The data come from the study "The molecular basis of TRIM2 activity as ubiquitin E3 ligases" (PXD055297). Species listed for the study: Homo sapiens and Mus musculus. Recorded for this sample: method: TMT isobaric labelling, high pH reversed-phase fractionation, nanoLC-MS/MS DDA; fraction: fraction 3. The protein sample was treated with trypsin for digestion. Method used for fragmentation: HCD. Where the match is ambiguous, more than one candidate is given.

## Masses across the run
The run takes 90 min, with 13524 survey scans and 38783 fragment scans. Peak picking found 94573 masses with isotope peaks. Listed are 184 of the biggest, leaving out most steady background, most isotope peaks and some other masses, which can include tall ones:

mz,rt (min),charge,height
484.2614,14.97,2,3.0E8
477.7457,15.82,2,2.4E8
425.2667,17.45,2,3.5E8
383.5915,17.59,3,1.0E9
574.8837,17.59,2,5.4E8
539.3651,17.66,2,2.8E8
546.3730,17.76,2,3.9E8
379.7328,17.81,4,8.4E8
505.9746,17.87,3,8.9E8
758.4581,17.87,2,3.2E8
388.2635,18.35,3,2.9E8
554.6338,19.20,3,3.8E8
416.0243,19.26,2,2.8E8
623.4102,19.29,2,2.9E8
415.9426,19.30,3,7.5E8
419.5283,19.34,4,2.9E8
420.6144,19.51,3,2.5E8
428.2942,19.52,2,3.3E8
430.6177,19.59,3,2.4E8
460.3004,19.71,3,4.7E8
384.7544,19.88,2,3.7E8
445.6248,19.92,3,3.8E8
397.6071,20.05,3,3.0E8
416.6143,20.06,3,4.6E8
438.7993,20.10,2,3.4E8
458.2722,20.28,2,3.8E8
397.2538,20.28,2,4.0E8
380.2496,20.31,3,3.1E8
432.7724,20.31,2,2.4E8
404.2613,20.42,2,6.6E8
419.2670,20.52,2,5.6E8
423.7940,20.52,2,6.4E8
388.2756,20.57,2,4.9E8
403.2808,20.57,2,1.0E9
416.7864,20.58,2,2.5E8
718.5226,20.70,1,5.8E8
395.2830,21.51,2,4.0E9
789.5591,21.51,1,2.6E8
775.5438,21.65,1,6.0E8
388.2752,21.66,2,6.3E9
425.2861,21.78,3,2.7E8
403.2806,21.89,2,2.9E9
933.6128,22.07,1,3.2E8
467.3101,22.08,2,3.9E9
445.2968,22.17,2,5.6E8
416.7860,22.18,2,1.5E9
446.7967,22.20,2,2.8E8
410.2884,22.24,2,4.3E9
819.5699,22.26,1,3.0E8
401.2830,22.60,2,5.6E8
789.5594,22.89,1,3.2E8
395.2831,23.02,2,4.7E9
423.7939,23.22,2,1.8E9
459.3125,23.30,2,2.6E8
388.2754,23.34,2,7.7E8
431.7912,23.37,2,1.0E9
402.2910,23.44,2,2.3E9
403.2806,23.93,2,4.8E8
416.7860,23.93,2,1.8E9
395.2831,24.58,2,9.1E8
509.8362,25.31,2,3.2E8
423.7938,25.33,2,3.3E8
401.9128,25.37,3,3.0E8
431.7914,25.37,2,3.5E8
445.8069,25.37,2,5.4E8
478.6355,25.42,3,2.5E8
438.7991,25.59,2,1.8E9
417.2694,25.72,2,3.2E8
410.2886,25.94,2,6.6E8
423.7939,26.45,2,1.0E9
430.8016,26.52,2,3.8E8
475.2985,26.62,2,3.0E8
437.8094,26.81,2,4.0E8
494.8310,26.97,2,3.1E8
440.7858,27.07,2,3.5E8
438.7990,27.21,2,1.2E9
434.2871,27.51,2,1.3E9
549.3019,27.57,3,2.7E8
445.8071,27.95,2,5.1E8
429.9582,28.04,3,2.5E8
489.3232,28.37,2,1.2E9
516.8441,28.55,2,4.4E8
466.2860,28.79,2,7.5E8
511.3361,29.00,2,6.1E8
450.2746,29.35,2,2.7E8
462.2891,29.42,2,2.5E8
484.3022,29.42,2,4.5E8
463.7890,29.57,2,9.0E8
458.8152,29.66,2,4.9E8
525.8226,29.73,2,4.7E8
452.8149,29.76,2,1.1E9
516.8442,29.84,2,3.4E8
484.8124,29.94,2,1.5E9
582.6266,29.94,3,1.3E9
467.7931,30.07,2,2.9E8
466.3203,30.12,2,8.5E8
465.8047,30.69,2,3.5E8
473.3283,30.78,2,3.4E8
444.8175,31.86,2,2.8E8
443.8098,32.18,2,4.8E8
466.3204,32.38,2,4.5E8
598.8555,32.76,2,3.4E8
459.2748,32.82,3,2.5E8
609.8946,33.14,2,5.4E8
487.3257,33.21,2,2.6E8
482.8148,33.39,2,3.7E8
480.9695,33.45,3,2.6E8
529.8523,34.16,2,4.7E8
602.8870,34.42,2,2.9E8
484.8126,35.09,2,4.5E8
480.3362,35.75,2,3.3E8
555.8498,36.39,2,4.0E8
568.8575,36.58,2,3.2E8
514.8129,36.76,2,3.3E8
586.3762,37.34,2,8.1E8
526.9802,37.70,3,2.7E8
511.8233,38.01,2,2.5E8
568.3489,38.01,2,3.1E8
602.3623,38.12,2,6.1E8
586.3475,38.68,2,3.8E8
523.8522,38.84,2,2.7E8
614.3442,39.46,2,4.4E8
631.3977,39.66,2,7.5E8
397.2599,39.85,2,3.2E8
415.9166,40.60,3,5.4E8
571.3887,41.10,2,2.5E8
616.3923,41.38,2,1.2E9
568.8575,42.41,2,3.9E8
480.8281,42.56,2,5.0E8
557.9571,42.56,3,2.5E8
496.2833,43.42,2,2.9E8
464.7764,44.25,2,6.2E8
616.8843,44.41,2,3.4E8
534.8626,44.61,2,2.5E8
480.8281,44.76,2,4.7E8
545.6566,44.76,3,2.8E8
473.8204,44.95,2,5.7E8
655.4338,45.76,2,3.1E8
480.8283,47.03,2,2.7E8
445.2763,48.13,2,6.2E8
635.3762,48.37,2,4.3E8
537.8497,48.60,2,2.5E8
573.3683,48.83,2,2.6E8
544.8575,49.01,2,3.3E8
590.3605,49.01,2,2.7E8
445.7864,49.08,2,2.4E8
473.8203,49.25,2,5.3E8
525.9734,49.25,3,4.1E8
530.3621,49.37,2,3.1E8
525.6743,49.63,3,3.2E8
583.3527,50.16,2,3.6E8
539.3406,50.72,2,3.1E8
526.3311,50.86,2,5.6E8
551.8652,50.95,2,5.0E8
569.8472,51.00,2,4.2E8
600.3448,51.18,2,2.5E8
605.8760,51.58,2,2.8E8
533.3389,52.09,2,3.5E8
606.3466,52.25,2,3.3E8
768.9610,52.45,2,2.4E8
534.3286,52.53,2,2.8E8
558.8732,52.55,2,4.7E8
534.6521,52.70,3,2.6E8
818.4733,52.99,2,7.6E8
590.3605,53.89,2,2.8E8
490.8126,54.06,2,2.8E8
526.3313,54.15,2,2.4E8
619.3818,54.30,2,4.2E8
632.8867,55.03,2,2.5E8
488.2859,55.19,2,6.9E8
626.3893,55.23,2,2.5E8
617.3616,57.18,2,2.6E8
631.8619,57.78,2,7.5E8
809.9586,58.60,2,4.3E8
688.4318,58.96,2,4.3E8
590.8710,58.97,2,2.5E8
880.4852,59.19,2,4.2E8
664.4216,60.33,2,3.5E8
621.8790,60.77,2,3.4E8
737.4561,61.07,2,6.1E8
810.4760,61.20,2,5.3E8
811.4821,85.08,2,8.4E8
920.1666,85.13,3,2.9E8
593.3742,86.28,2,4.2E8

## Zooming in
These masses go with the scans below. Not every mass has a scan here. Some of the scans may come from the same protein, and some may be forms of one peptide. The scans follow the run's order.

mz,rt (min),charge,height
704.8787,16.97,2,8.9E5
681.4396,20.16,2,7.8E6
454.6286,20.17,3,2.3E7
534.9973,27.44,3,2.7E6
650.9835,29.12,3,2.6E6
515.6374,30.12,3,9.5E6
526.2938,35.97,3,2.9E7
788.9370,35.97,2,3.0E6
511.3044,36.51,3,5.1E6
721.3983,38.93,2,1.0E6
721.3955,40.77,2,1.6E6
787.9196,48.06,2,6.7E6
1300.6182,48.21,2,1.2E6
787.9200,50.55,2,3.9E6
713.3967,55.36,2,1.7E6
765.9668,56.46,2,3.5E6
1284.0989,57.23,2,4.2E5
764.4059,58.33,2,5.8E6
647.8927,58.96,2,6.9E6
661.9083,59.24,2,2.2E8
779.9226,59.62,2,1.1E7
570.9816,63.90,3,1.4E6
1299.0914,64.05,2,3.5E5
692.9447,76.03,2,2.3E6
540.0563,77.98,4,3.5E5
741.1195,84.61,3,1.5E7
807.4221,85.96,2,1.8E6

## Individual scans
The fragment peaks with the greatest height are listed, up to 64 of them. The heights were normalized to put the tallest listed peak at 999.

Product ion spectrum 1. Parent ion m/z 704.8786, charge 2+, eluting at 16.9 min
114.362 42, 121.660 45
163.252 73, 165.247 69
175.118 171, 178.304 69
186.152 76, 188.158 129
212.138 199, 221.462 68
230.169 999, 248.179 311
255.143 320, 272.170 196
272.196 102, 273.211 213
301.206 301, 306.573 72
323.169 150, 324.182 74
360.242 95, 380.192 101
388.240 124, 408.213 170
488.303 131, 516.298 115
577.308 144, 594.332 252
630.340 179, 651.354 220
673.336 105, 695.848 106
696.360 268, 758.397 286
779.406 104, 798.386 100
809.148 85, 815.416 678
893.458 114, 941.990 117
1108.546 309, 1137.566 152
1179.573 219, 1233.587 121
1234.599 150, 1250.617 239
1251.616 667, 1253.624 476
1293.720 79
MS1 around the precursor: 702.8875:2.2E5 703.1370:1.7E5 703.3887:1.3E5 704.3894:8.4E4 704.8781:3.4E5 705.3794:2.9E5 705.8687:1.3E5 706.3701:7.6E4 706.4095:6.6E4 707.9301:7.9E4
Candidates: {"[TMT6plex]-ASQNQGPPQPR": "99%"}
Source protein: Melanoma-associated antigen D1 (Maged1, Q9QYH6)
Annotation: 175.118 [y1], 230.169 [tag ion], 255.143 [y2-NH3], 272.170 [y2], 273.211 [a1], 301.206 [b1], 323.169 [internal-PPQ], 360.242 [a2], 380.192 [internal-QGPP], 388.240 [b2], 488.303 [a3], 516.298 [b3], 577.308 [y5-NH3], 594.332 [y5], 630.340 [b4], 651.354 [y6], 696.360 [prec-NH3^2], 758.397 [b5], 779.406 [y7], 798.386 [b6-NH3], 815.416 [b6], 893.458 [y8], 1108.546 [y10], 1137.566 [b9]

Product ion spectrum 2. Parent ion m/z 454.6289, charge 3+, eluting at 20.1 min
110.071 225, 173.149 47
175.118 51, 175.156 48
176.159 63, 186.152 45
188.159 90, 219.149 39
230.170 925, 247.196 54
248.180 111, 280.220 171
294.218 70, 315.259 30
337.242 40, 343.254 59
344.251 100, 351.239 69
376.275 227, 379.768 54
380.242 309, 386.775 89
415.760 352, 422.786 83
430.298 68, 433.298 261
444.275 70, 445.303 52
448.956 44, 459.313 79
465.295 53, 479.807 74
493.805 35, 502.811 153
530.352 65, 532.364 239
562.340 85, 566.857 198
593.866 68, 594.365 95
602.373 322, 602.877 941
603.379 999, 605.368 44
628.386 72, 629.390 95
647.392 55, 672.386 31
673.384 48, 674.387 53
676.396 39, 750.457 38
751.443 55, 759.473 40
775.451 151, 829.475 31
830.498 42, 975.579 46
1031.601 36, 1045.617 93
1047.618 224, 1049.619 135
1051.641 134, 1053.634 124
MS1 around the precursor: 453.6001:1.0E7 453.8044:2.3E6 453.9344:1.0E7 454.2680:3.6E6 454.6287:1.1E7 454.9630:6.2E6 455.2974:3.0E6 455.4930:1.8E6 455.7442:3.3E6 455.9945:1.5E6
Candidates: {"[TMT6plex]-K[TMT6plex]GDAGVK[TMT6plex]": "90%"}
Source protein: D-beta-hydroxybutyrate dehydrogenase, mitochondrial (Bdh1, Q80XN0)
Annotation: 230.170 [tag ion], 294.218 [b1^2], 376.275 [y1], 380.242 [b3^2], 415.760 [b4^2], 444.275 [b5^2], 448.956 [prec-NH3^3], 493.805 [b6^2], 532.364 [y3], 759.473 [b3], 775.451 [y6]

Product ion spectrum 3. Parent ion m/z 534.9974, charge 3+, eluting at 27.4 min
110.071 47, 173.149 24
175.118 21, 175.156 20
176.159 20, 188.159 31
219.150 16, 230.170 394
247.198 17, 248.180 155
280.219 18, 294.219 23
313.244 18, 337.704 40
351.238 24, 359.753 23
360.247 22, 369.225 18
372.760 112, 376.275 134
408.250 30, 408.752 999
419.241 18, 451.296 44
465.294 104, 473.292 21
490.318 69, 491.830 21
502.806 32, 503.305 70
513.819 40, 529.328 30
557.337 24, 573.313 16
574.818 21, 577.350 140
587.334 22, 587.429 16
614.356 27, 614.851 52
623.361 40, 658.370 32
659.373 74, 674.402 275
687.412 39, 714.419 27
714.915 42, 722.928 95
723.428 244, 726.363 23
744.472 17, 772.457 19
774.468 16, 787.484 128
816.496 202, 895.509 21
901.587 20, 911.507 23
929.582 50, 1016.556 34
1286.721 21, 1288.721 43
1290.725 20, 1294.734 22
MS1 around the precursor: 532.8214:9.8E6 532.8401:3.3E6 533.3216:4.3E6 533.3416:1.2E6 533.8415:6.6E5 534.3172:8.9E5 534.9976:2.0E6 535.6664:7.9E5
Candidates: {"[TMT6plex]-K[TMT6plex]GGDLPSNK[TMT6plex]": "99%"}
Source protein: Neurofascin (Nfasc, Q810U3)
Annotation: 230.170 [tag ion], 294.219 [b1^2], 337.704 [y4^2], 351.238 [b3^2], 376.275 [y1], 408.752 [b4^2], 465.294 [b5^2], 473.292 [y2-NH3], 490.318 [y2], 513.819 [b6^2], 557.337 [b7^2], 577.350 [y3], 587.429 [b1], 614.356 [b8^2], 674.402 [y4], 787.484 [y5], 816.496 [b4], 901.587 [a5], 929.582 [b5], 1016.556 [y8]

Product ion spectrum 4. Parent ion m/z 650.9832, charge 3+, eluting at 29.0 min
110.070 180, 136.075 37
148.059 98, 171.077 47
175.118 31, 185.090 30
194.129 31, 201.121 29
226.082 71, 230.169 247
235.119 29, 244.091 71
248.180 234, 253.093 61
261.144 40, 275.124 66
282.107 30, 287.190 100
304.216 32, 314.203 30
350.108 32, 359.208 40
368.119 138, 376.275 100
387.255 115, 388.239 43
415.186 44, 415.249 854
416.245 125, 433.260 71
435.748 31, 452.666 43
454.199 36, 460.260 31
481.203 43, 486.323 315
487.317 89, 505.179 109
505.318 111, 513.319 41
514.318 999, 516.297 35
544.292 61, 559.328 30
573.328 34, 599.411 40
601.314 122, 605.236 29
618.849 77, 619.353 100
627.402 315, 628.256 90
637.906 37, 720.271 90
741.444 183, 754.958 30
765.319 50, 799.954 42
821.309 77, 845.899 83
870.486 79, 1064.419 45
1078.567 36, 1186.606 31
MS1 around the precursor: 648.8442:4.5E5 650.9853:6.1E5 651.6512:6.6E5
Candidates: {"[TMT6plex]-GQVINETSQHHDDLE": "99%"}
Source protein: Vimentin (Vim, P20152)
Annotation: 110.070 [imm H], 148.059 [y1], 226.082 [internal-NE-H2O], 230.169 [tag ion], 244.091 [internal-NE], 253.093 [internal-HD], 261.144 [y2], 275.124 [internal-HH], 287.190 [b1], 368.119 [internal-HDD], 387.255 [a2], 415.249 [b2], 481.203 [internal-HDDL], 486.323 [a3], 505.179 [internal-HHDD], 514.318 [b3], 599.411 [a4], 627.402 [b4], 628.256 [y5], 741.444 [b5], 765.319 [y6], 845.899 [b13^2], 870.486 [b6], 1064.419 [y9-NH3]

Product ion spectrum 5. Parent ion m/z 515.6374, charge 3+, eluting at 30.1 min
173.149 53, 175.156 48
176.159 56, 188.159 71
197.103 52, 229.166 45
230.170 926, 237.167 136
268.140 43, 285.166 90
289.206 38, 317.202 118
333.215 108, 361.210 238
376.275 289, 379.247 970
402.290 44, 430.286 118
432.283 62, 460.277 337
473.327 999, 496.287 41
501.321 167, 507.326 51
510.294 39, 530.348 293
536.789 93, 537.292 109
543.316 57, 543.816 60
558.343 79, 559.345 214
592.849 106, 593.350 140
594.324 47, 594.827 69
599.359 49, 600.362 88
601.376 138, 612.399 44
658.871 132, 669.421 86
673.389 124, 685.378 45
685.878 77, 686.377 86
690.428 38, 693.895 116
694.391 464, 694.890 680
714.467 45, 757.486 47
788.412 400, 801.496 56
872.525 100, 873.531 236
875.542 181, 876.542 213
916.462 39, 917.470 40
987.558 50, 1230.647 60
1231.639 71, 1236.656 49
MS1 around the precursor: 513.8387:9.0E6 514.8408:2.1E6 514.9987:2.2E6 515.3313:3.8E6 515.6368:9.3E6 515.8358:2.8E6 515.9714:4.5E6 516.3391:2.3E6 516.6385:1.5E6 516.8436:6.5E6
Candidates: {"[TMT6plex]-MVVNDAGRPK[TMT6plex]": "99%"}
Source protein: Heat shock cognate 71 kDa protein (Hspa8, P63017)
Annotation: 230.170 [tag ion], 237.167 [y2^2], 285.166 [internal-AGR], 333.215 [a1], 361.210 [b1], 376.275 [y1], 379.247 [y5^2], 432.283 [a2], 460.277 [b2], 473.327 [y2], 536.789 [b8^2], 537.292 [b8^2+i], 543.316 [y8^2], 543.816 [y8^2+i], 559.345 [b3], 592.849 [y9^2], 593.350 [y9^2+i], 612.399 [y3-NH3], 669.421 [y4-NH3], 673.389 [b4], 757.486 [y5], 788.412 [b5]

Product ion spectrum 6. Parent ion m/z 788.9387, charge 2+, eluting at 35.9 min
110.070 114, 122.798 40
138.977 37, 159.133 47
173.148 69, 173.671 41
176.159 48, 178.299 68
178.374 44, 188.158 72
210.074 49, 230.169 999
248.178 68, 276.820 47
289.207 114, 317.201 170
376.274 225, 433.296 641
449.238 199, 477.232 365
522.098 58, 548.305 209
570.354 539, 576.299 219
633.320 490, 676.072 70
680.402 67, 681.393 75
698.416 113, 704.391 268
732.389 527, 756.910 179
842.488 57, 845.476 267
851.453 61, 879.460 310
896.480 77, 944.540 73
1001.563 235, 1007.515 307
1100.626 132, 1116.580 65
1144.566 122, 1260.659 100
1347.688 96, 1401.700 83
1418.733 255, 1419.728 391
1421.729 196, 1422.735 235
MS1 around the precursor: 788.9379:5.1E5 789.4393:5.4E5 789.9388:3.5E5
Candidates: {"[TMT6plex]-SC[Carbamidomethyl]VGVFQHGK[TMT6plex]": "99%"}
Source protein: Heat shock cognate 71 kDa protein (Hspa8, P63017) (or a close relative)
Annotation: 110.070 [imm H], 230.169 [tag ion], 289.207 [a1], 317.201 [b1], 376.274 [y1], 433.296 [y2], 449.238 [a2], 477.232 [b2], 548.305 [a3], 570.354 [y3], 576.299 [b3], 633.320 [b4], 680.402 [y4-H2O], 681.393 [y4-NH3], 698.416 [y4], 704.391 [a5], 732.389 [b5], 845.476 [y5], 879.460 [b6], 944.540 [y6], 1001.563 [y7], 1007.515 [b7], 1100.626 [y8], 1116.580 [a8], 1144.566 [b8], 1260.659 [y9]

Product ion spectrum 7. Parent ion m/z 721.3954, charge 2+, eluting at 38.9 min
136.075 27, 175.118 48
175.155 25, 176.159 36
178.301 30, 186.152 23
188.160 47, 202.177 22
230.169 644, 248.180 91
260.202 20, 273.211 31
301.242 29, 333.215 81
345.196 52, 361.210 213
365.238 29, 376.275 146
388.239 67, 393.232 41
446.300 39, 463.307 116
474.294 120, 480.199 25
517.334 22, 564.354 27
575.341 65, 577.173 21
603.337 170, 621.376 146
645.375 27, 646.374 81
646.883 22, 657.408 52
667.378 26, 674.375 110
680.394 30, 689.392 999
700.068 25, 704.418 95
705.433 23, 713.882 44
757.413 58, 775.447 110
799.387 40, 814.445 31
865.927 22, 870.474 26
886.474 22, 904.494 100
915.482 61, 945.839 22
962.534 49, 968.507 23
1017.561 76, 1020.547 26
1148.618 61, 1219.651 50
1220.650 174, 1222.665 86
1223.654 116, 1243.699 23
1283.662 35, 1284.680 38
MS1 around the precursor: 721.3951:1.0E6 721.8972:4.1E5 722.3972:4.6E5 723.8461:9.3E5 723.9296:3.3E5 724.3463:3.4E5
Candidates: {"[TMT6plex]-MLEAM[Oxidation]GTSK[TMT6plex]": "99%"}
Source protein: Protein FAM32A (Fam32a, Q9CR80)
Annotation: 230.169 [tag ion], 333.215 [a1], 361.210 [b1], 376.275 [y1], 446.300 [a2], 463.307 [y2], 474.294 [b2], 564.354 [y3], 575.341 [a3], 603.337 [b3], 621.376 [y4], 674.375 [b4], 689.392 [prec-CH4SO^2], 704.418 [y5-CH4SO], 757.413 [b5-CH4SO], 775.447 [y6-CH4SO], 904.494 [y7-CH4SO], 915.482 [b7-CH4SO]

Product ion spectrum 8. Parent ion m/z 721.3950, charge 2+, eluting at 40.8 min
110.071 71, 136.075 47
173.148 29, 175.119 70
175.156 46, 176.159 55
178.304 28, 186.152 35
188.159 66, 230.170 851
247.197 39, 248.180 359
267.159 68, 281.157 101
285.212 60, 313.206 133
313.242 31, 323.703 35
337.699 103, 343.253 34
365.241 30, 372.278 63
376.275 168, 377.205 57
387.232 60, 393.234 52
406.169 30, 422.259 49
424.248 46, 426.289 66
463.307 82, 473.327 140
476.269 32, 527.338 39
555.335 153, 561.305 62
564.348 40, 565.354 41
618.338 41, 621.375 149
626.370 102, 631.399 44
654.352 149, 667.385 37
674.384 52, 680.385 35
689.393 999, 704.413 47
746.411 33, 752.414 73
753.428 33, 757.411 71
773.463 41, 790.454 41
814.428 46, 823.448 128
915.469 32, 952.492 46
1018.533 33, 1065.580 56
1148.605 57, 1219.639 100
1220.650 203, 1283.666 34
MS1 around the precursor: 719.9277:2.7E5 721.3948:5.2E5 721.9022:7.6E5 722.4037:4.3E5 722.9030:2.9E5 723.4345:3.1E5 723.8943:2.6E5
The same precursor as scan 7, but 2 min later. A modification may sit on another residue here, which would move the fragments between the two sites. Recurring here: that scan's y1, y2, y3 and y4.
Candidates: {"[TMT6plex]-M[Oxidation]LEAMGTSK[TMT6plex]": "90%"}
Source protein: Protein FAM32A (Fam32a, Q9CR80)
Annotation: 230.170 [tag ion], 376.275 [y1], 377.205 [b1], 426.289 [b2-CH4SO], 463.307 [y2], 555.335 [b3-CH4SO], 564.348 [y3], 621.375 [y4], 626.370 [b4-CH4SO], 689.393 [prec-CH4SO^2], 752.414 [y5], 757.411 [b5-CH4SO], 814.428 [b6-CH4SO], 823.448 [y6], 952.492 [y7], 1065.580 [y8]

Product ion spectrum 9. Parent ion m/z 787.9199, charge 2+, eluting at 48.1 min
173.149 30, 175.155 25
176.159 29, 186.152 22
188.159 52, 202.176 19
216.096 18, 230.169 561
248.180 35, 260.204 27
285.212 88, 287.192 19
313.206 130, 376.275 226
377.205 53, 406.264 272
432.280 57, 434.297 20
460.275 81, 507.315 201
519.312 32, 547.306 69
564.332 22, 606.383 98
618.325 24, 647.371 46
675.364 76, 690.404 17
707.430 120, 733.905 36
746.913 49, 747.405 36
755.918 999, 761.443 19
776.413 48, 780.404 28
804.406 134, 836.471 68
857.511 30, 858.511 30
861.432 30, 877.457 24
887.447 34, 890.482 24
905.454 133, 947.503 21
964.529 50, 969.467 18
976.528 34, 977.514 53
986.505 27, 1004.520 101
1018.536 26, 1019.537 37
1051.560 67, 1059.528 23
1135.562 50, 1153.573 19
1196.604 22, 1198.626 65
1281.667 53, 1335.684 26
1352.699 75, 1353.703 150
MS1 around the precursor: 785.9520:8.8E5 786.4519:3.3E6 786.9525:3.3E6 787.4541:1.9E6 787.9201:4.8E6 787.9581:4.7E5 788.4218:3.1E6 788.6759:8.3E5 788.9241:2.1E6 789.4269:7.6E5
Candidates: {"[TMT6plex]-M[Oxidation]FSQETVMK[TMT6plex]": "99%"}
Source protein: Adipocyte plasma membrane-associated protein (Apmap, Q9D7N9)
Annotation: 230.169 [tag ion], 376.275 [y1], 377.205 [b1], 460.275 [b2-CH4SO], 507.315 [y2], 547.306 [b3-CH4SO], 606.383 [y3], 675.364 [b4-CH4SO], 690.404 [y4-NH3], 707.430 [y4], 755.918 [prec-CH4SO^2], 804.406 [b5-CH4SO], 836.471 [y5], 905.454 [b6-CH4SO], 947.503 [y6-NH3], 964.529 [y6], 1004.520 [b7-CH4SO], 1051.560 [y7], 1135.562 [b8-CH4SO], 1198.626 [y8]

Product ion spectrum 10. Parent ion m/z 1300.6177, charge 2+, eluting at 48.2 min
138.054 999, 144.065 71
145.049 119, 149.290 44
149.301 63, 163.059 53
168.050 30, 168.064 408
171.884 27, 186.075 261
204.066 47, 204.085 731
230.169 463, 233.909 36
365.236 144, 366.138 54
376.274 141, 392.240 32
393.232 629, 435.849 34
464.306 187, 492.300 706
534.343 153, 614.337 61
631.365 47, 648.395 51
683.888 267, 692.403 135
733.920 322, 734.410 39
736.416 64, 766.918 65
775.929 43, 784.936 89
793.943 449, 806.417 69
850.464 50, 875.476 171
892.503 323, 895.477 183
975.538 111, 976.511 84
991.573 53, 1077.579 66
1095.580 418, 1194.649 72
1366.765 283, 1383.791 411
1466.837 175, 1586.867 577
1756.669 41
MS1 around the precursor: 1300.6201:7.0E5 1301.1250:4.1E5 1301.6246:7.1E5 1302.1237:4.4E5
Candidates: {"[TMT6plex]-YVPFN[Glycan:HexNAc2Hex5]GTK[TMT6plex]": "90%"}
Source protein: Neurofascin (Nfasc, Q810U3)
Annotation: 138.054 [HexNAc fragment oxonium], 144.065 [HexNAc fragment oxonium], 168.064 [HexNAc-2H2O oxonium], 186.075 [HexNAc-H2O oxonium], 204.085 [HexNAc oxonium], 230.169 [tag ion], 365.236 [a1], 366.138 [HexHexNAc oxonium], 376.274 [y1], 393.232 [b1], 464.306 [a2], 492.300 [b2], 534.343 [y3], 631.365 [y4-NH3], 692.403 [Y0^2], 736.416 [b4], 793.943 [Y1^2], 850.464 [b5], 875.476 [y6-NH3], 892.503 [y6], 895.477 [Y2^2], 976.511 [Y3^2], 991.573 [y7], 1383.791 [Y0], 1586.867 [Y1]

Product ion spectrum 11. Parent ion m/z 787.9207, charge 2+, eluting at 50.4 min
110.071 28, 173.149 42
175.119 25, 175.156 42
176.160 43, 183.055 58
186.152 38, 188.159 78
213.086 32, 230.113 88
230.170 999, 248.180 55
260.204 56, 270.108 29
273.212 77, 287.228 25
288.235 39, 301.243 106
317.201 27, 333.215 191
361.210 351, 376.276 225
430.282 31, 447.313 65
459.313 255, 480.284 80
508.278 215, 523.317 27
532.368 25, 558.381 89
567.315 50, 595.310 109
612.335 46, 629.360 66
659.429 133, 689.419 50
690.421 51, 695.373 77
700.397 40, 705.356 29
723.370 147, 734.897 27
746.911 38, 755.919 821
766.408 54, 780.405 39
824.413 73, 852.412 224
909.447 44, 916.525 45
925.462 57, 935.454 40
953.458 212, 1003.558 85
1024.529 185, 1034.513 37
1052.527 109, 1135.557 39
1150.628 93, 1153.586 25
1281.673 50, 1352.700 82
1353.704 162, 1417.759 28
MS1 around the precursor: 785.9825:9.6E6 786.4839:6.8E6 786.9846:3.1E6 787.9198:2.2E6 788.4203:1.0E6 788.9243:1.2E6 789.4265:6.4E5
Candidates: {"[TMT6plex]-MFSQETVM[Oxidation]K[TMT6plex]": "99%"}
Source protein: Adipocyte plasma membrane-associated protein (Apmap, Q9D7N9)
Annotation: 230.170 [tag ion], 333.215 [a1], 361.210 [b1], 376.276 [y1], 459.313 [y2-CH4SO], 480.284 [a2], 508.278 [b2], 558.381 [y3-CH4SO], 567.315 [a3], 595.310 [b3], 659.429 [y4-CH4SO], 695.373 [a4], 705.356 [b4-H2O], 723.370 [b4], 755.919 [prec-CH4SO^2], 824.413 [a5], 852.412 [b5], 916.525 [y6-CH4SO], 925.462 [a6], 935.454 [b6-H2O], 953.458 [b6], 1003.558 [y7-CH4SO], 1024.529 [a7], 1034.513 [b7-H2O], 1052.527 [b7], 1135.557 [b8-CH4SO], 1150.628 [y8-CH4SO]

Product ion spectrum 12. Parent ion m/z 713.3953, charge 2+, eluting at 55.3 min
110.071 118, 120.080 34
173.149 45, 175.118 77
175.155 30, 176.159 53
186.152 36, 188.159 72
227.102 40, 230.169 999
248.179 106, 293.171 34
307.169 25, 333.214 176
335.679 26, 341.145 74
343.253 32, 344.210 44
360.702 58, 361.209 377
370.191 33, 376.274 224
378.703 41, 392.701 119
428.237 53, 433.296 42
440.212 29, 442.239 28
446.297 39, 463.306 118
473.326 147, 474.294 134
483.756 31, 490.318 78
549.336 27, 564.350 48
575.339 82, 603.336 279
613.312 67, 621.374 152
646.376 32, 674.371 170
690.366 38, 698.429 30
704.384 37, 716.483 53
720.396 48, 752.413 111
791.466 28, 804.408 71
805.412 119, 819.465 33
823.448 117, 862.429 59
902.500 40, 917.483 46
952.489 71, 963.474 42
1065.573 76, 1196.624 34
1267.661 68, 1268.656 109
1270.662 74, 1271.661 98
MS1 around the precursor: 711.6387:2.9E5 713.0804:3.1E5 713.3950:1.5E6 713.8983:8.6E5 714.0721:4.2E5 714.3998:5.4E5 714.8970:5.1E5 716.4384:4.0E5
Against scan 8, the neutral mass is about 16.00 Da lighter. Shared peaks include scan 8's y1, y2, y3, y4, y5, y6, y7 and y8. Moved by the same mass: scan 8's b1 to 361.209.
Candidates: {"[TMT6plex]-MLEAMGTSK[TMT6plex]": "99%"}
Source protein: Protein FAM32A (Fam32a, Q9CR80)
Annotation: 230.169 [tag ion], 333.214 [a1], 361.209 [b1], 376.274 [y1], 446.297 [a2], 463.306 [y2], 474.294 [b2], 564.350 [y3], 575.339 [a3], 603.336 [b3], 621.374 [y4], 646.376 [a4], 674.371 [b4], 704.384 [prec-H2O^2], 752.413 [y5], 805.412 [b5], 823.448 [y6], 862.429 [b6], 952.489 [y7], 963.474 [b7], 1065.573 [y8]

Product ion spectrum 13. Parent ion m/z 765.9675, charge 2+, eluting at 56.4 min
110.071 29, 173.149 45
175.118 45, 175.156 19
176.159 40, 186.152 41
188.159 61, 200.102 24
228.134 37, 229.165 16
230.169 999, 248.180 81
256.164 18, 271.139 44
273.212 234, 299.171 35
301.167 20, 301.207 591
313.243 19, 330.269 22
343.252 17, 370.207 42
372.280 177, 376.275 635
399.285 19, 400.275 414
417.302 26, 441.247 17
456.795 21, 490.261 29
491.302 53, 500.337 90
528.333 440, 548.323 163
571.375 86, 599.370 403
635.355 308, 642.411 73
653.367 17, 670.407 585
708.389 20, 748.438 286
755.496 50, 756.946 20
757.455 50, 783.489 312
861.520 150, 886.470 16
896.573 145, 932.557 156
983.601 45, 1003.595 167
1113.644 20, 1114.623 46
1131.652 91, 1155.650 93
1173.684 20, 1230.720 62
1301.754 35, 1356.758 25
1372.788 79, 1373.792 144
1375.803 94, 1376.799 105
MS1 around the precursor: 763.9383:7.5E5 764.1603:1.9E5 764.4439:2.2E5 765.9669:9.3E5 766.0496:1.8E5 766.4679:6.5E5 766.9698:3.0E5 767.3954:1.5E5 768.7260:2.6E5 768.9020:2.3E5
Candidates: {"[TMT6plex]-AVQAAILSGDK[TMT6plex]": "99%"}
Source protein: Heat shock cognate 71 kDa protein (Hspa8, P63017)
Annotation: 200.102 [internal-QA], 228.134 [internal-VQ], 230.169 [tag ion], 256.164 [internal-AAI], 271.139 [internal-QAA], 273.212 [a1], 299.171 [internal-VQA], 301.207 [b1], 370.207 [internal-VQAA], 372.280 [a2], 376.275 [y1], 400.275 [b2], 491.302 [y2], 500.337 [a3], 528.333 [b3], 548.323 [y3], 571.375 [a4], 599.370 [b4], 635.355 [y4], 642.411 [a5], 670.407 [b5], 748.438 [y5], 755.496 [a6], 757.455 [prec-NH3^2], 783.489 [b6], 861.520 [y6], 896.573 [b7], 932.557 [y7], 983.601 [b8], 1003.595 [y8], 1113.644 [y9-H2O], 1114.623 [y9-NH3], 1131.652 [y9], 1155.650 [b10], 1230.720 [y10]

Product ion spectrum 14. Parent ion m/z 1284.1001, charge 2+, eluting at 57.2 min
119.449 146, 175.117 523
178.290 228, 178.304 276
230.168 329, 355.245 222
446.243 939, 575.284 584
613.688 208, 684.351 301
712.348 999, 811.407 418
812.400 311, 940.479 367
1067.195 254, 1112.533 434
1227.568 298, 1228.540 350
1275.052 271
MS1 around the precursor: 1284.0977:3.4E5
Candidates: {"[TMT6plex]-TDEHVIDQGDDGDNFYVIER as its M+1 isotope": "90%"}
Source protein: cAMP-dependent protein kinase type II-alpha regulatory subunit (Prkar2a, P12367)
Annotation: 175.117 [y1], 230.168 [tag ion], 446.243 [b2], 575.284 [b3], 684.351 [a4], 712.348 [b4], 811.407 [b5], 940.479 [y7], 1112.533 [y9], 1227.568 [y10]

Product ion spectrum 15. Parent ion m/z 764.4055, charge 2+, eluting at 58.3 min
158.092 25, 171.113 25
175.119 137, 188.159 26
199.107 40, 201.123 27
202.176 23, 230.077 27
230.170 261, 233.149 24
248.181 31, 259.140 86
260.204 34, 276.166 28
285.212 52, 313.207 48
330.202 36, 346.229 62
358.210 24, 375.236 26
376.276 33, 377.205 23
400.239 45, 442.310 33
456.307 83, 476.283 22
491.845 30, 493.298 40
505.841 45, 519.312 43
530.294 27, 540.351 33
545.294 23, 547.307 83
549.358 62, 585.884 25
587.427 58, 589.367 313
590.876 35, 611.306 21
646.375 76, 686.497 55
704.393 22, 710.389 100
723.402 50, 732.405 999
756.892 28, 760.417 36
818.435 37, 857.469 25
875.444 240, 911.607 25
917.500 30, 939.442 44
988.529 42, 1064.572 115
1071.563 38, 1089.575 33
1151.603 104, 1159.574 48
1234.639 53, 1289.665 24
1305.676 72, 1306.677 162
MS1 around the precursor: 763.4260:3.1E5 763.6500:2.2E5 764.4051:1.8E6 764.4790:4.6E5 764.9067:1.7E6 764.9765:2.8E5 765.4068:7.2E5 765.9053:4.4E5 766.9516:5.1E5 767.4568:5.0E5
Candidates: {"[TMT6plex]-M[Oxidation]SFVNDLTVTR": "99%"}
Source protein: Adipocyte plasma membrane-associated protein (Apmap, Q9D7N9)
Annotation: 158.092 [y1-NH3], 175.119 [y1], 230.170 [tag ion], 259.140 [y2-NH3], 276.166 [y2], 358.210 [y3-NH3], 375.236 [y3], 377.205 [b1], 400.239 [b2-CH4SO], 476.283 [y4], 547.307 [b3-CH4SO], 589.367 [y5], 611.306 [b3], 646.375 [b4-CH4SO], 704.393 [y6], 732.405 [prec-CH4SO^2], 760.417 [b5-CH4SO], 818.435 [y7], 875.444 [b6-CH4SO], 917.500 [y8], 939.442 [b6], 988.529 [b7-CH4SO], 1064.572 [y9], 1089.575 [b8-CH4SO], 1151.603 [y10], 1234.639 [b9-H2O]

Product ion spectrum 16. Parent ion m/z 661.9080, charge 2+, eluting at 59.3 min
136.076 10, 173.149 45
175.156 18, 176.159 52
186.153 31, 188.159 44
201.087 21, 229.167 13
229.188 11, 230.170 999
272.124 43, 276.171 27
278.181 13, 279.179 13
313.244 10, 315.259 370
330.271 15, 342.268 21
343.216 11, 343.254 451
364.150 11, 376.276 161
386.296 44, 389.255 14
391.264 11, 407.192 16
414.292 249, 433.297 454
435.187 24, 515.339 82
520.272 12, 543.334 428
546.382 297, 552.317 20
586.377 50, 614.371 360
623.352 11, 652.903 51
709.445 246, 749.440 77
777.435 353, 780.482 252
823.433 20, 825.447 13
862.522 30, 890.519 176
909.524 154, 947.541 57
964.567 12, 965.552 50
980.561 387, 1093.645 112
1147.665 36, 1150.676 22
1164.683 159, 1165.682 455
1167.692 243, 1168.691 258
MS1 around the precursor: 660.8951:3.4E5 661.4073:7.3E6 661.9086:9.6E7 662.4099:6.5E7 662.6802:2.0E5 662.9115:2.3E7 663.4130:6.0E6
Candidates: {"[TMT6plex]-IAEAYLGK[TMT6plex]": "99%"}
Source protein: Heat shock cognate 71 kDa protein (Hspa8, P63017)
Annotation: 136.076 [imm Y], 201.087 [internal-AE], 230.170 [tag ion], 272.124 [internal-AEA], 315.259 [a1], 343.254 [b1], 364.150 [internal-EAY], 376.276 [y1], 386.296 [a2], 414.292 [b2], 433.297 [y2], 435.187 [internal-AEAY], 515.339 [a3], 543.334 [b3], 546.382 [y3], 586.377 [a4], 614.371 [b4], 652.903 [prec-H2O^2], 709.445 [y4], 749.440 [a5], 777.435 [b5], 780.482 [y5], 862.522 [a6], 890.519 [b6], 909.524 [y6], 947.541 [b7], 980.561 [y7]

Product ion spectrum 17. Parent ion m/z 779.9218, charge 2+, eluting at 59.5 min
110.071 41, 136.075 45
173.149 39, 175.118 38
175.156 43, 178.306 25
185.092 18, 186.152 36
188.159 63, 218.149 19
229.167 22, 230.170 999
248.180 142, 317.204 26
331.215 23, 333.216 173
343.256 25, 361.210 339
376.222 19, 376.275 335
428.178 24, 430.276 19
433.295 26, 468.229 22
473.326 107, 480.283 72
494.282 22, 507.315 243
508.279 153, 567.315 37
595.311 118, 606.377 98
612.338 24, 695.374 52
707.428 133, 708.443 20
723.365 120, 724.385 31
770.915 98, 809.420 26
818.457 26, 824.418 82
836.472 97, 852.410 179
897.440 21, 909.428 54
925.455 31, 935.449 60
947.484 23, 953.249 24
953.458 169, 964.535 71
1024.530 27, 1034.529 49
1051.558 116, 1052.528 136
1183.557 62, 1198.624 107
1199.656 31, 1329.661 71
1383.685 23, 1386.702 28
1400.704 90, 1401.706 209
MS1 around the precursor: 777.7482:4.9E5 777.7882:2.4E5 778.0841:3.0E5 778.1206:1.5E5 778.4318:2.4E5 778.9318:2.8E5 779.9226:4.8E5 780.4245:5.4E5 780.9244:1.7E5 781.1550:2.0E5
Relative to scan 9, this peptide measures about 16.00 Da lighter. Recurring here: scan 9's y1, y2, y3, y4, y5, y6, y7 and y8. Moved by the same mass: scan 9's b1 to 361.210.
Candidates: {"[TMT6plex]-MFSQETVMK[TMT6plex]": "99%"}
Source protein: Adipocyte plasma membrane-associated protein (Apmap, Q9D7N9)
Annotation: 230.170 [tag ion], 333.216 [a1], 361.210 [b1], 376.275 [y1], 480.283 [a2], 507.315 [y2], 508.279 [b2], 567.315 [a3], 595.311 [b3], 606.377 [y3], 695.374 [a4], 707.428 [y4], 723.365 [b4], 770.915 [prec-H2O^2], 818.457 [y5-H2O], 824.418 [a5], 836.472 [y5], 852.410 [b5], 935.449 [b6-H2O], 953.458 [b6], 964.535 [y6], 1024.530 [a7], 1034.529 [b7-H2O], 1051.558 [y7], 1052.528 [b7], 1183.557 [b8], 1198.624 [y8]

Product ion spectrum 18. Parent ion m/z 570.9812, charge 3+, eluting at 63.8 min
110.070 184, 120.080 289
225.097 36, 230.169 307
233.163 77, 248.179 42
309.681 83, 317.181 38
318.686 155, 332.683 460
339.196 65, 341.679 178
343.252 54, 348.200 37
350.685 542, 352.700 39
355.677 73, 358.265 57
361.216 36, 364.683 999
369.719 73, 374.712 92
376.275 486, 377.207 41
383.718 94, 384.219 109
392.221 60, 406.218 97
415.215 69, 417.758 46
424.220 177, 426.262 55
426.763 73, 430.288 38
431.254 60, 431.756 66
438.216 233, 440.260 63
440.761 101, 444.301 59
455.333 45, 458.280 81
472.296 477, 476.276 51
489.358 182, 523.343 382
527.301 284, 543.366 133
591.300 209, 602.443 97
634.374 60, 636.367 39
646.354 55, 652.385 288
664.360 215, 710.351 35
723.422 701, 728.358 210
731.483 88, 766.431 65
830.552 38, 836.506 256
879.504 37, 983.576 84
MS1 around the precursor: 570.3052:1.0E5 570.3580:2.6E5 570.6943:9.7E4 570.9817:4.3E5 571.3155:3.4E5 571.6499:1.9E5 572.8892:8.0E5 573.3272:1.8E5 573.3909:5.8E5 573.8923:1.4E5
Candidates: {"[TMT6plex]-M[Oxidation]VN[Deamidated]HFIAEFK[TMT6plex]": "99%"}
Source protein: Heat shock cognate 71 kDa protein (Hspa8, P63017)
Annotation: 110.070 [imm H], 120.080 [imm F], 230.169 [tag ion], 355.677 [b4-H2O^2], 358.265 [y1-H2O], 364.683 [b4^2], 376.275 [y1], 377.207 [b1], 438.216 [b5^2], 476.276 [b2], 523.343 [y2], 527.301 [b3-CH4SO], 591.300 [b3], 634.374 [y3-H2O], 652.385 [y3], 664.360 [b4-CH4SO], 710.351 [b4-H2O], 723.422 [y4], 728.358 [b4], 836.506 [y5], 983.576 [y6]

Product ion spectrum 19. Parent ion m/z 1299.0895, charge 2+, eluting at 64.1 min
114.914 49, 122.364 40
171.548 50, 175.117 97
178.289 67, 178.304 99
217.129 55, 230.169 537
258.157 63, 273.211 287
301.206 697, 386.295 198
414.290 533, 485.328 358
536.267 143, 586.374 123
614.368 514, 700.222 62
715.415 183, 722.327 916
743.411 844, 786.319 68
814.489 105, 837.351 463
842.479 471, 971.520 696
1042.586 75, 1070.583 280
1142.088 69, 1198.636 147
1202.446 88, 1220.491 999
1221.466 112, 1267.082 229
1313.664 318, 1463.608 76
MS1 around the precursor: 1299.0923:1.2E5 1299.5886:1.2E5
Candidates: {"[TMT6plex]-ALAEEVEVQDGPNDDGEM[Oxidation]FMR": "50%", "[TMT6plex]-ALAEEVEVQDGPNDDGEMFM[Oxidation]R": "50%"}
Localization is not certain.
Source protein: Cytochrome c1, heme protein, mitochondrial (Cyc1, Q9D0M3)
Annotation under the best match: 175.117 [y1], 230.169 [tag ion], 273.211 [a1], 301.206 [b1], 386.295 [a2], 414.290 [b2], 485.328 [b3], 586.374 [a4], 614.368 [b4], 715.415 [a5], 722.327 [y6-CH4SO], 743.411 [b5], 786.319 [y6], 814.489 [a6], 837.351 [y7-CH4SO], 842.479 [b6], 971.520 [b7], 1070.583 [b8], 1198.636 [b9], 1220.491 [y11-CH4SO], 1267.082 [prec-CH4SO^2], 1313.664 [b10]

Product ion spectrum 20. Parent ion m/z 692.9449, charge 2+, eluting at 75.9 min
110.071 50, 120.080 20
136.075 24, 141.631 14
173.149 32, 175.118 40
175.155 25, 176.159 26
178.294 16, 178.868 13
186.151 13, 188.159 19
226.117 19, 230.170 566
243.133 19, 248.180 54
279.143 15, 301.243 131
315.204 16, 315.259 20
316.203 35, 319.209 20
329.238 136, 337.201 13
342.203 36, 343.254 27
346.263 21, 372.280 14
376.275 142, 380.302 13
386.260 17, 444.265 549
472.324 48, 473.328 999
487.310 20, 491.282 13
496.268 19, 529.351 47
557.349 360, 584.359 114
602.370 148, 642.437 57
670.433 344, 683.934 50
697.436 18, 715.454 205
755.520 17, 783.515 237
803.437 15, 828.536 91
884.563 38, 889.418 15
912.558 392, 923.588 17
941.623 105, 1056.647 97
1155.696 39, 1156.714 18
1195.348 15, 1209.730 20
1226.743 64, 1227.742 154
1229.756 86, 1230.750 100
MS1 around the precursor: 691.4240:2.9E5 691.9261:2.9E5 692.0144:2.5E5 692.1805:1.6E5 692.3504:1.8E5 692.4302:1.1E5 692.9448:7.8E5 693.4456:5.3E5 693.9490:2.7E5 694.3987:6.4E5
Candidates: {"[TMT6plex]-VDLILEPK[TMT6plex]": "99%"}
Source protein: WASH complex subunit 2 (Washc2, Q6PGL7)
Annotation: 230.170 [tag ion], 243.133 [internal-LE], 301.243 [a1], 329.238 [b1], 342.203 [internal-DLI], 376.275 [y1], 444.265 [b2], 473.328 [y2], 529.351 [a3], 557.349 [b3], 584.359 [y3-H2O], 602.370 [y3], 642.437 [a4], 670.433 [b4], 683.934 [prec-H2O^2], 715.454 [y4], 755.520 [a5], 783.515 [b5], 828.536 [y5], 884.563 [a6], 912.558 [b6], 941.623 [y6], 1056.647 [y7]

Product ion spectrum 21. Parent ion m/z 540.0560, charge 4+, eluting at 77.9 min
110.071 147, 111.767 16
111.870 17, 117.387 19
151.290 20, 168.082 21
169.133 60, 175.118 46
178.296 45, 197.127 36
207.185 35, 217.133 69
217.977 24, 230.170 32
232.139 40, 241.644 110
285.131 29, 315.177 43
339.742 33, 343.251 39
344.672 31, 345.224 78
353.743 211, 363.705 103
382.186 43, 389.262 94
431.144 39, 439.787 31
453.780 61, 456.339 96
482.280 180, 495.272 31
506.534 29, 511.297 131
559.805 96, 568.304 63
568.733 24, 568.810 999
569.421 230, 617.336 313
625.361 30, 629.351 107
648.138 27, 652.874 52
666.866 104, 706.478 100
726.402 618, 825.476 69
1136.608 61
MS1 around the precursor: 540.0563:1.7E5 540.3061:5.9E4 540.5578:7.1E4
Candidates: {"[TMT6plex]-LILHAEDDPVVPFHLGR": "99%"}
Source protein: Lysophosphatidylserine lipase ABHD12 (Abhd12, Q99LR1)
Annotation: 110.071 [imm H], 169.133 [internal-PV-CO], 175.118 [y1], 197.127 [internal-PV], 230.170 [tag ion], 232.139 [y2], 241.644 [y4^2], 315.177 [y5^2], 343.251 [b1], 345.224 [y3], 353.743 [b4^2], 363.705 [y6^2], 382.186 [internal-PFH], 389.262 [b5^2], 453.780 [b6^2], 456.339 [b2], 482.280 [y4], 495.272 [internal-PFHL], 511.297 [b7^2], 559.805 [b8-H2O^2], 568.810 [b8^2], 569.421 [b3], 617.336 [b9^2], 629.351 [y5], 666.866 [b10^2], 706.478 [b4], 726.402 [y6], 825.476 [y7], 1136.608 [b8]

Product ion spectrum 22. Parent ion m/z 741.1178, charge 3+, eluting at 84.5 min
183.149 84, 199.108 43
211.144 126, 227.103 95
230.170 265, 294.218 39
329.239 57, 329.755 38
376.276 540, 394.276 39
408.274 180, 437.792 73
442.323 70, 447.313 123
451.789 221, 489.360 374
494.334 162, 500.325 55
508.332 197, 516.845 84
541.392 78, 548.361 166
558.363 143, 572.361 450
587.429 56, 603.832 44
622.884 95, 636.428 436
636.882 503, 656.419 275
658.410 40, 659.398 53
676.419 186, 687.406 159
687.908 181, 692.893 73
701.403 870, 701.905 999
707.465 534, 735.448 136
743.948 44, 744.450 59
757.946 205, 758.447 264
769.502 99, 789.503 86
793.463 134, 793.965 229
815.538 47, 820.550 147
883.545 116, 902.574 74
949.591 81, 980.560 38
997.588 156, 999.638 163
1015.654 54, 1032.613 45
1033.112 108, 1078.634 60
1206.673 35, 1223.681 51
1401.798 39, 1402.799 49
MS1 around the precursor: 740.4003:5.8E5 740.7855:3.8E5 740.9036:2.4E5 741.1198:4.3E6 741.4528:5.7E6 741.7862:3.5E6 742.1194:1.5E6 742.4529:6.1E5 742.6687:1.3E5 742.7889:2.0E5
Candidates: {"[TMT6plex]-K[TMT6plex]VESLQEEIAFLK[TMT6plex]": "99%"}
Source protein: Vimentin (Vim, P20152)
Annotation: 230.170 [tag ion], 294.218 [b1^2], 376.276 [y1], 408.274 [b3^2], 451.789 [b4^2], 489.360 [y2], 508.332 [b5^2], 572.361 [b6^2], 587.429 [b1], 636.428 [y3], 636.882 [b7^2], 692.893 [b8-NH3^2], 701.403 [b8^2], 701.905 [b8^2+i], 707.465 [y4], 735.448 [prec-NH3^3], 757.946 [b9^2], 758.447 [b9^2+i], 793.463 [b10^2], 793.965 [b10^2+i], 815.538 [b3], 820.550 [y5], 902.574 [b4], 949.591 [y6], 1015.654 [b5], 1078.634 [y7], 1401.798 [b8], 1402.799 [b8+i]

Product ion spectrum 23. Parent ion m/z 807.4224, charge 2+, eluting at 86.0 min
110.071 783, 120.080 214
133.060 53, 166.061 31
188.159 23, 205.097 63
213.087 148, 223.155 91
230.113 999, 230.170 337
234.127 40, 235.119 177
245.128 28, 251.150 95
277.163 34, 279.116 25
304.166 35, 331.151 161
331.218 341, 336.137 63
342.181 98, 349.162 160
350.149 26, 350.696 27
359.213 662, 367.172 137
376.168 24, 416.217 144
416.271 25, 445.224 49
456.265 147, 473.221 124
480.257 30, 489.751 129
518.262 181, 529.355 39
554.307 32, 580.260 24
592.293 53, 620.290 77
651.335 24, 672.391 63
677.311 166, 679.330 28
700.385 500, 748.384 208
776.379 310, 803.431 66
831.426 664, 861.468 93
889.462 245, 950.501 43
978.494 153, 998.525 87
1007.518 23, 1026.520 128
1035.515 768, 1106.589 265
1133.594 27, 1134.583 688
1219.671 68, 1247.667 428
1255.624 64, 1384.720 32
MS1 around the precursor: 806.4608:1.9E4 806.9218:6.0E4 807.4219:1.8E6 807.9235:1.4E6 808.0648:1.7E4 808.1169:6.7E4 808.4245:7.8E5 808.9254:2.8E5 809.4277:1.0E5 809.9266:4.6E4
Candidates: {"[TMT6plex]-EPPFMFGVLHPN": "99%"}
Source protein: Adipocyte plasma membrane-associated protein (Apmap, Q9D7N9)
Annotation: 110.071 [imm H], 120.080 [imm F], 133.060 [y1], 205.097 [internal-FG], 213.087 [y2-NH3], 223.155 [internal-LH-CO], 230.113 [y2], 230.170 [tag ion], 235.119 [internal-HP], 245.128 [internal-PF], 251.150 [internal-LH], 279.116 [internal-FM], 304.166 [internal-FGV], 331.218 [a1], 336.137 [internal-MFG], 342.181 [internal-PPF], 349.162 [y3-H2O], 350.149 [y3-NH3], 359.213 [b1], 367.172 [y3], 376.168 [internal-PFM], 456.265 [b2], 473.221 [internal-PPFM], 480.257 [y4], 580.260 [internal-PFMFG], 620.290 [internal-PPFMF], 672.391 [a4], 677.311 [internal-PPFMFG], 679.330 [internal-PFMFGV], 700.385 [b4], 803.431 [a5], 831.426 [b5], 950.501 [a6], 978.494 [b6], 1007.518 [a7], 1035.515 [b7], 1106.589 [a8], 1134.583 [b8], 1219.671 [a9], 1247.667 [b9], 1255.624 [y11], 1384.720 [b10]

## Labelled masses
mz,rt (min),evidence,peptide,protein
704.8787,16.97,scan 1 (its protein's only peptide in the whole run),[TMT6plex]-ASQNQGPPQPR,Maged1 (rests on one peptide)
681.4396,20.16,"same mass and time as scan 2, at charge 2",[TMT6plex]-K[TMT6plex]GDAGVK[TMT6plex],Bdh1
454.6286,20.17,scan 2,[TMT6plex]-K[TMT6plex]GDAGVK[TMT6plex],Bdh1
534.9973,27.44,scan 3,[TMT6plex]-K[TMT6plex]GGDLPSNK[TMT6plex],Nfasc
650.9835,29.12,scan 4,[TMT6plex]-GQVINETSQHHDDLE,Vim
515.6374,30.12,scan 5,[TMT6plex]-MVVNDAGRPK[TMT6plex],Hspa8
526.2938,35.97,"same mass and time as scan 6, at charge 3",[TMT6plex]-SC[Carbamidomethyl]VGVFQHGK[TMT6plex],Hspa8 (or a close relative)
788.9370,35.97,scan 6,[TMT6plex]-SC[Carbamidomethyl]VGVFQHGK[TMT6plex],Hspa8 (or a close relative)
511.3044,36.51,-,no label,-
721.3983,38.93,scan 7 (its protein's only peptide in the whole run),[TMT6plex]-MLEAM[Oxidation]GTSK[TMT6plex],Fam32a (rests on one peptide)
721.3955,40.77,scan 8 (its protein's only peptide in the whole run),[TMT6plex]-M[Oxidation]LEAMGTSK[TMT6plex],Fam32a (rests on one peptide)
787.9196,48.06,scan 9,[TMT6plex]-M[Oxidation]FSQETVMK[TMT6plex],Apmap
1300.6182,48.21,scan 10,[TMT6plex]-YVPFN[Glycan:HexNAc2Hex5]GTK[TMT6plex],Nfasc
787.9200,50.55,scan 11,[TMT6plex]-MFSQETVM[Oxidation]K[TMT6plex],Apmap
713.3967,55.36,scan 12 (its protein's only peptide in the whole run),[TMT6plex]-MLEAMGTSK[TMT6plex],Fam32a (rests on one peptide)
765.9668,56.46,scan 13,[TMT6plex]-AVQAAILSGDK[TMT6plex],Hspa8
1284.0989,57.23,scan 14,[TMT6plex]-TDEHVIDQGDDGDNFYVIER as its M+1 isotope,Prkar2a
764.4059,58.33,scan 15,[TMT6plex]-M[Oxidation]SFVNDLTVTR,Apmap
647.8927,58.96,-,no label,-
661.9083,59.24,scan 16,[TMT6plex]-IAEAYLGK[TMT6plex],Hspa8
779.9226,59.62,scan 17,[TMT6plex]-MFSQETVMK[TMT6plex],Apmap
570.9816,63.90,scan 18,[TMT6plex]-M[Oxidation]VN[Deamidated]HFIAEFK[TMT6plex],Hspa8
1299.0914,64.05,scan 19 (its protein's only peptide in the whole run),[TMT6plex]-ALAEEVEVQDGPNDDGEM[Oxidation]FMR (site uncertain),Cyc1 (rests on one peptide)
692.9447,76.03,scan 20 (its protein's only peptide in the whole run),[TMT6plex]-VDLILEPK[TMT6plex],Washc2 (rests on one peptide)
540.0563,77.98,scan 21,[TMT6plex]-LILHAEDDPVVPFHLGR,Abhd12
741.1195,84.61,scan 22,[TMT6plex]-K[TMT6plex]VESLQEEIAFLK[TMT6plex],Vim
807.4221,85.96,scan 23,[TMT6plex]-EPPFMFGVLHPN,Apmap

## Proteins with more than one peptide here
- Scans 3 and 10: 2 peptides of Neurofascin (Nfasc, Q810U3). These scans cover residues 283-291 and 862-869 of its 1240 residues.
- Scans 4 and 22: 2 peptides of Vimentin (Vim, P20152). These scans cover residues 223-235 and 452-466 of its 466 residues.
- Scans 5, 6, 13, 16 and 18: 5 peptides of Heat shock cognate 71 kDa protein (Hspa8, P63017). These scans cover residues 16-25, 93-102, 130-137, 237-246 and 374-384 of its 646 residues. 1 of the peptides could also come from a close relative.
- Scans 9, 11, 15, 17 and 23: 3 peptides of Adipocyte plasma membrane-associated protein (Apmap, Q9D7N9). These scans cover residues 73-84, 196-206 and 347-355 of its 415 residues.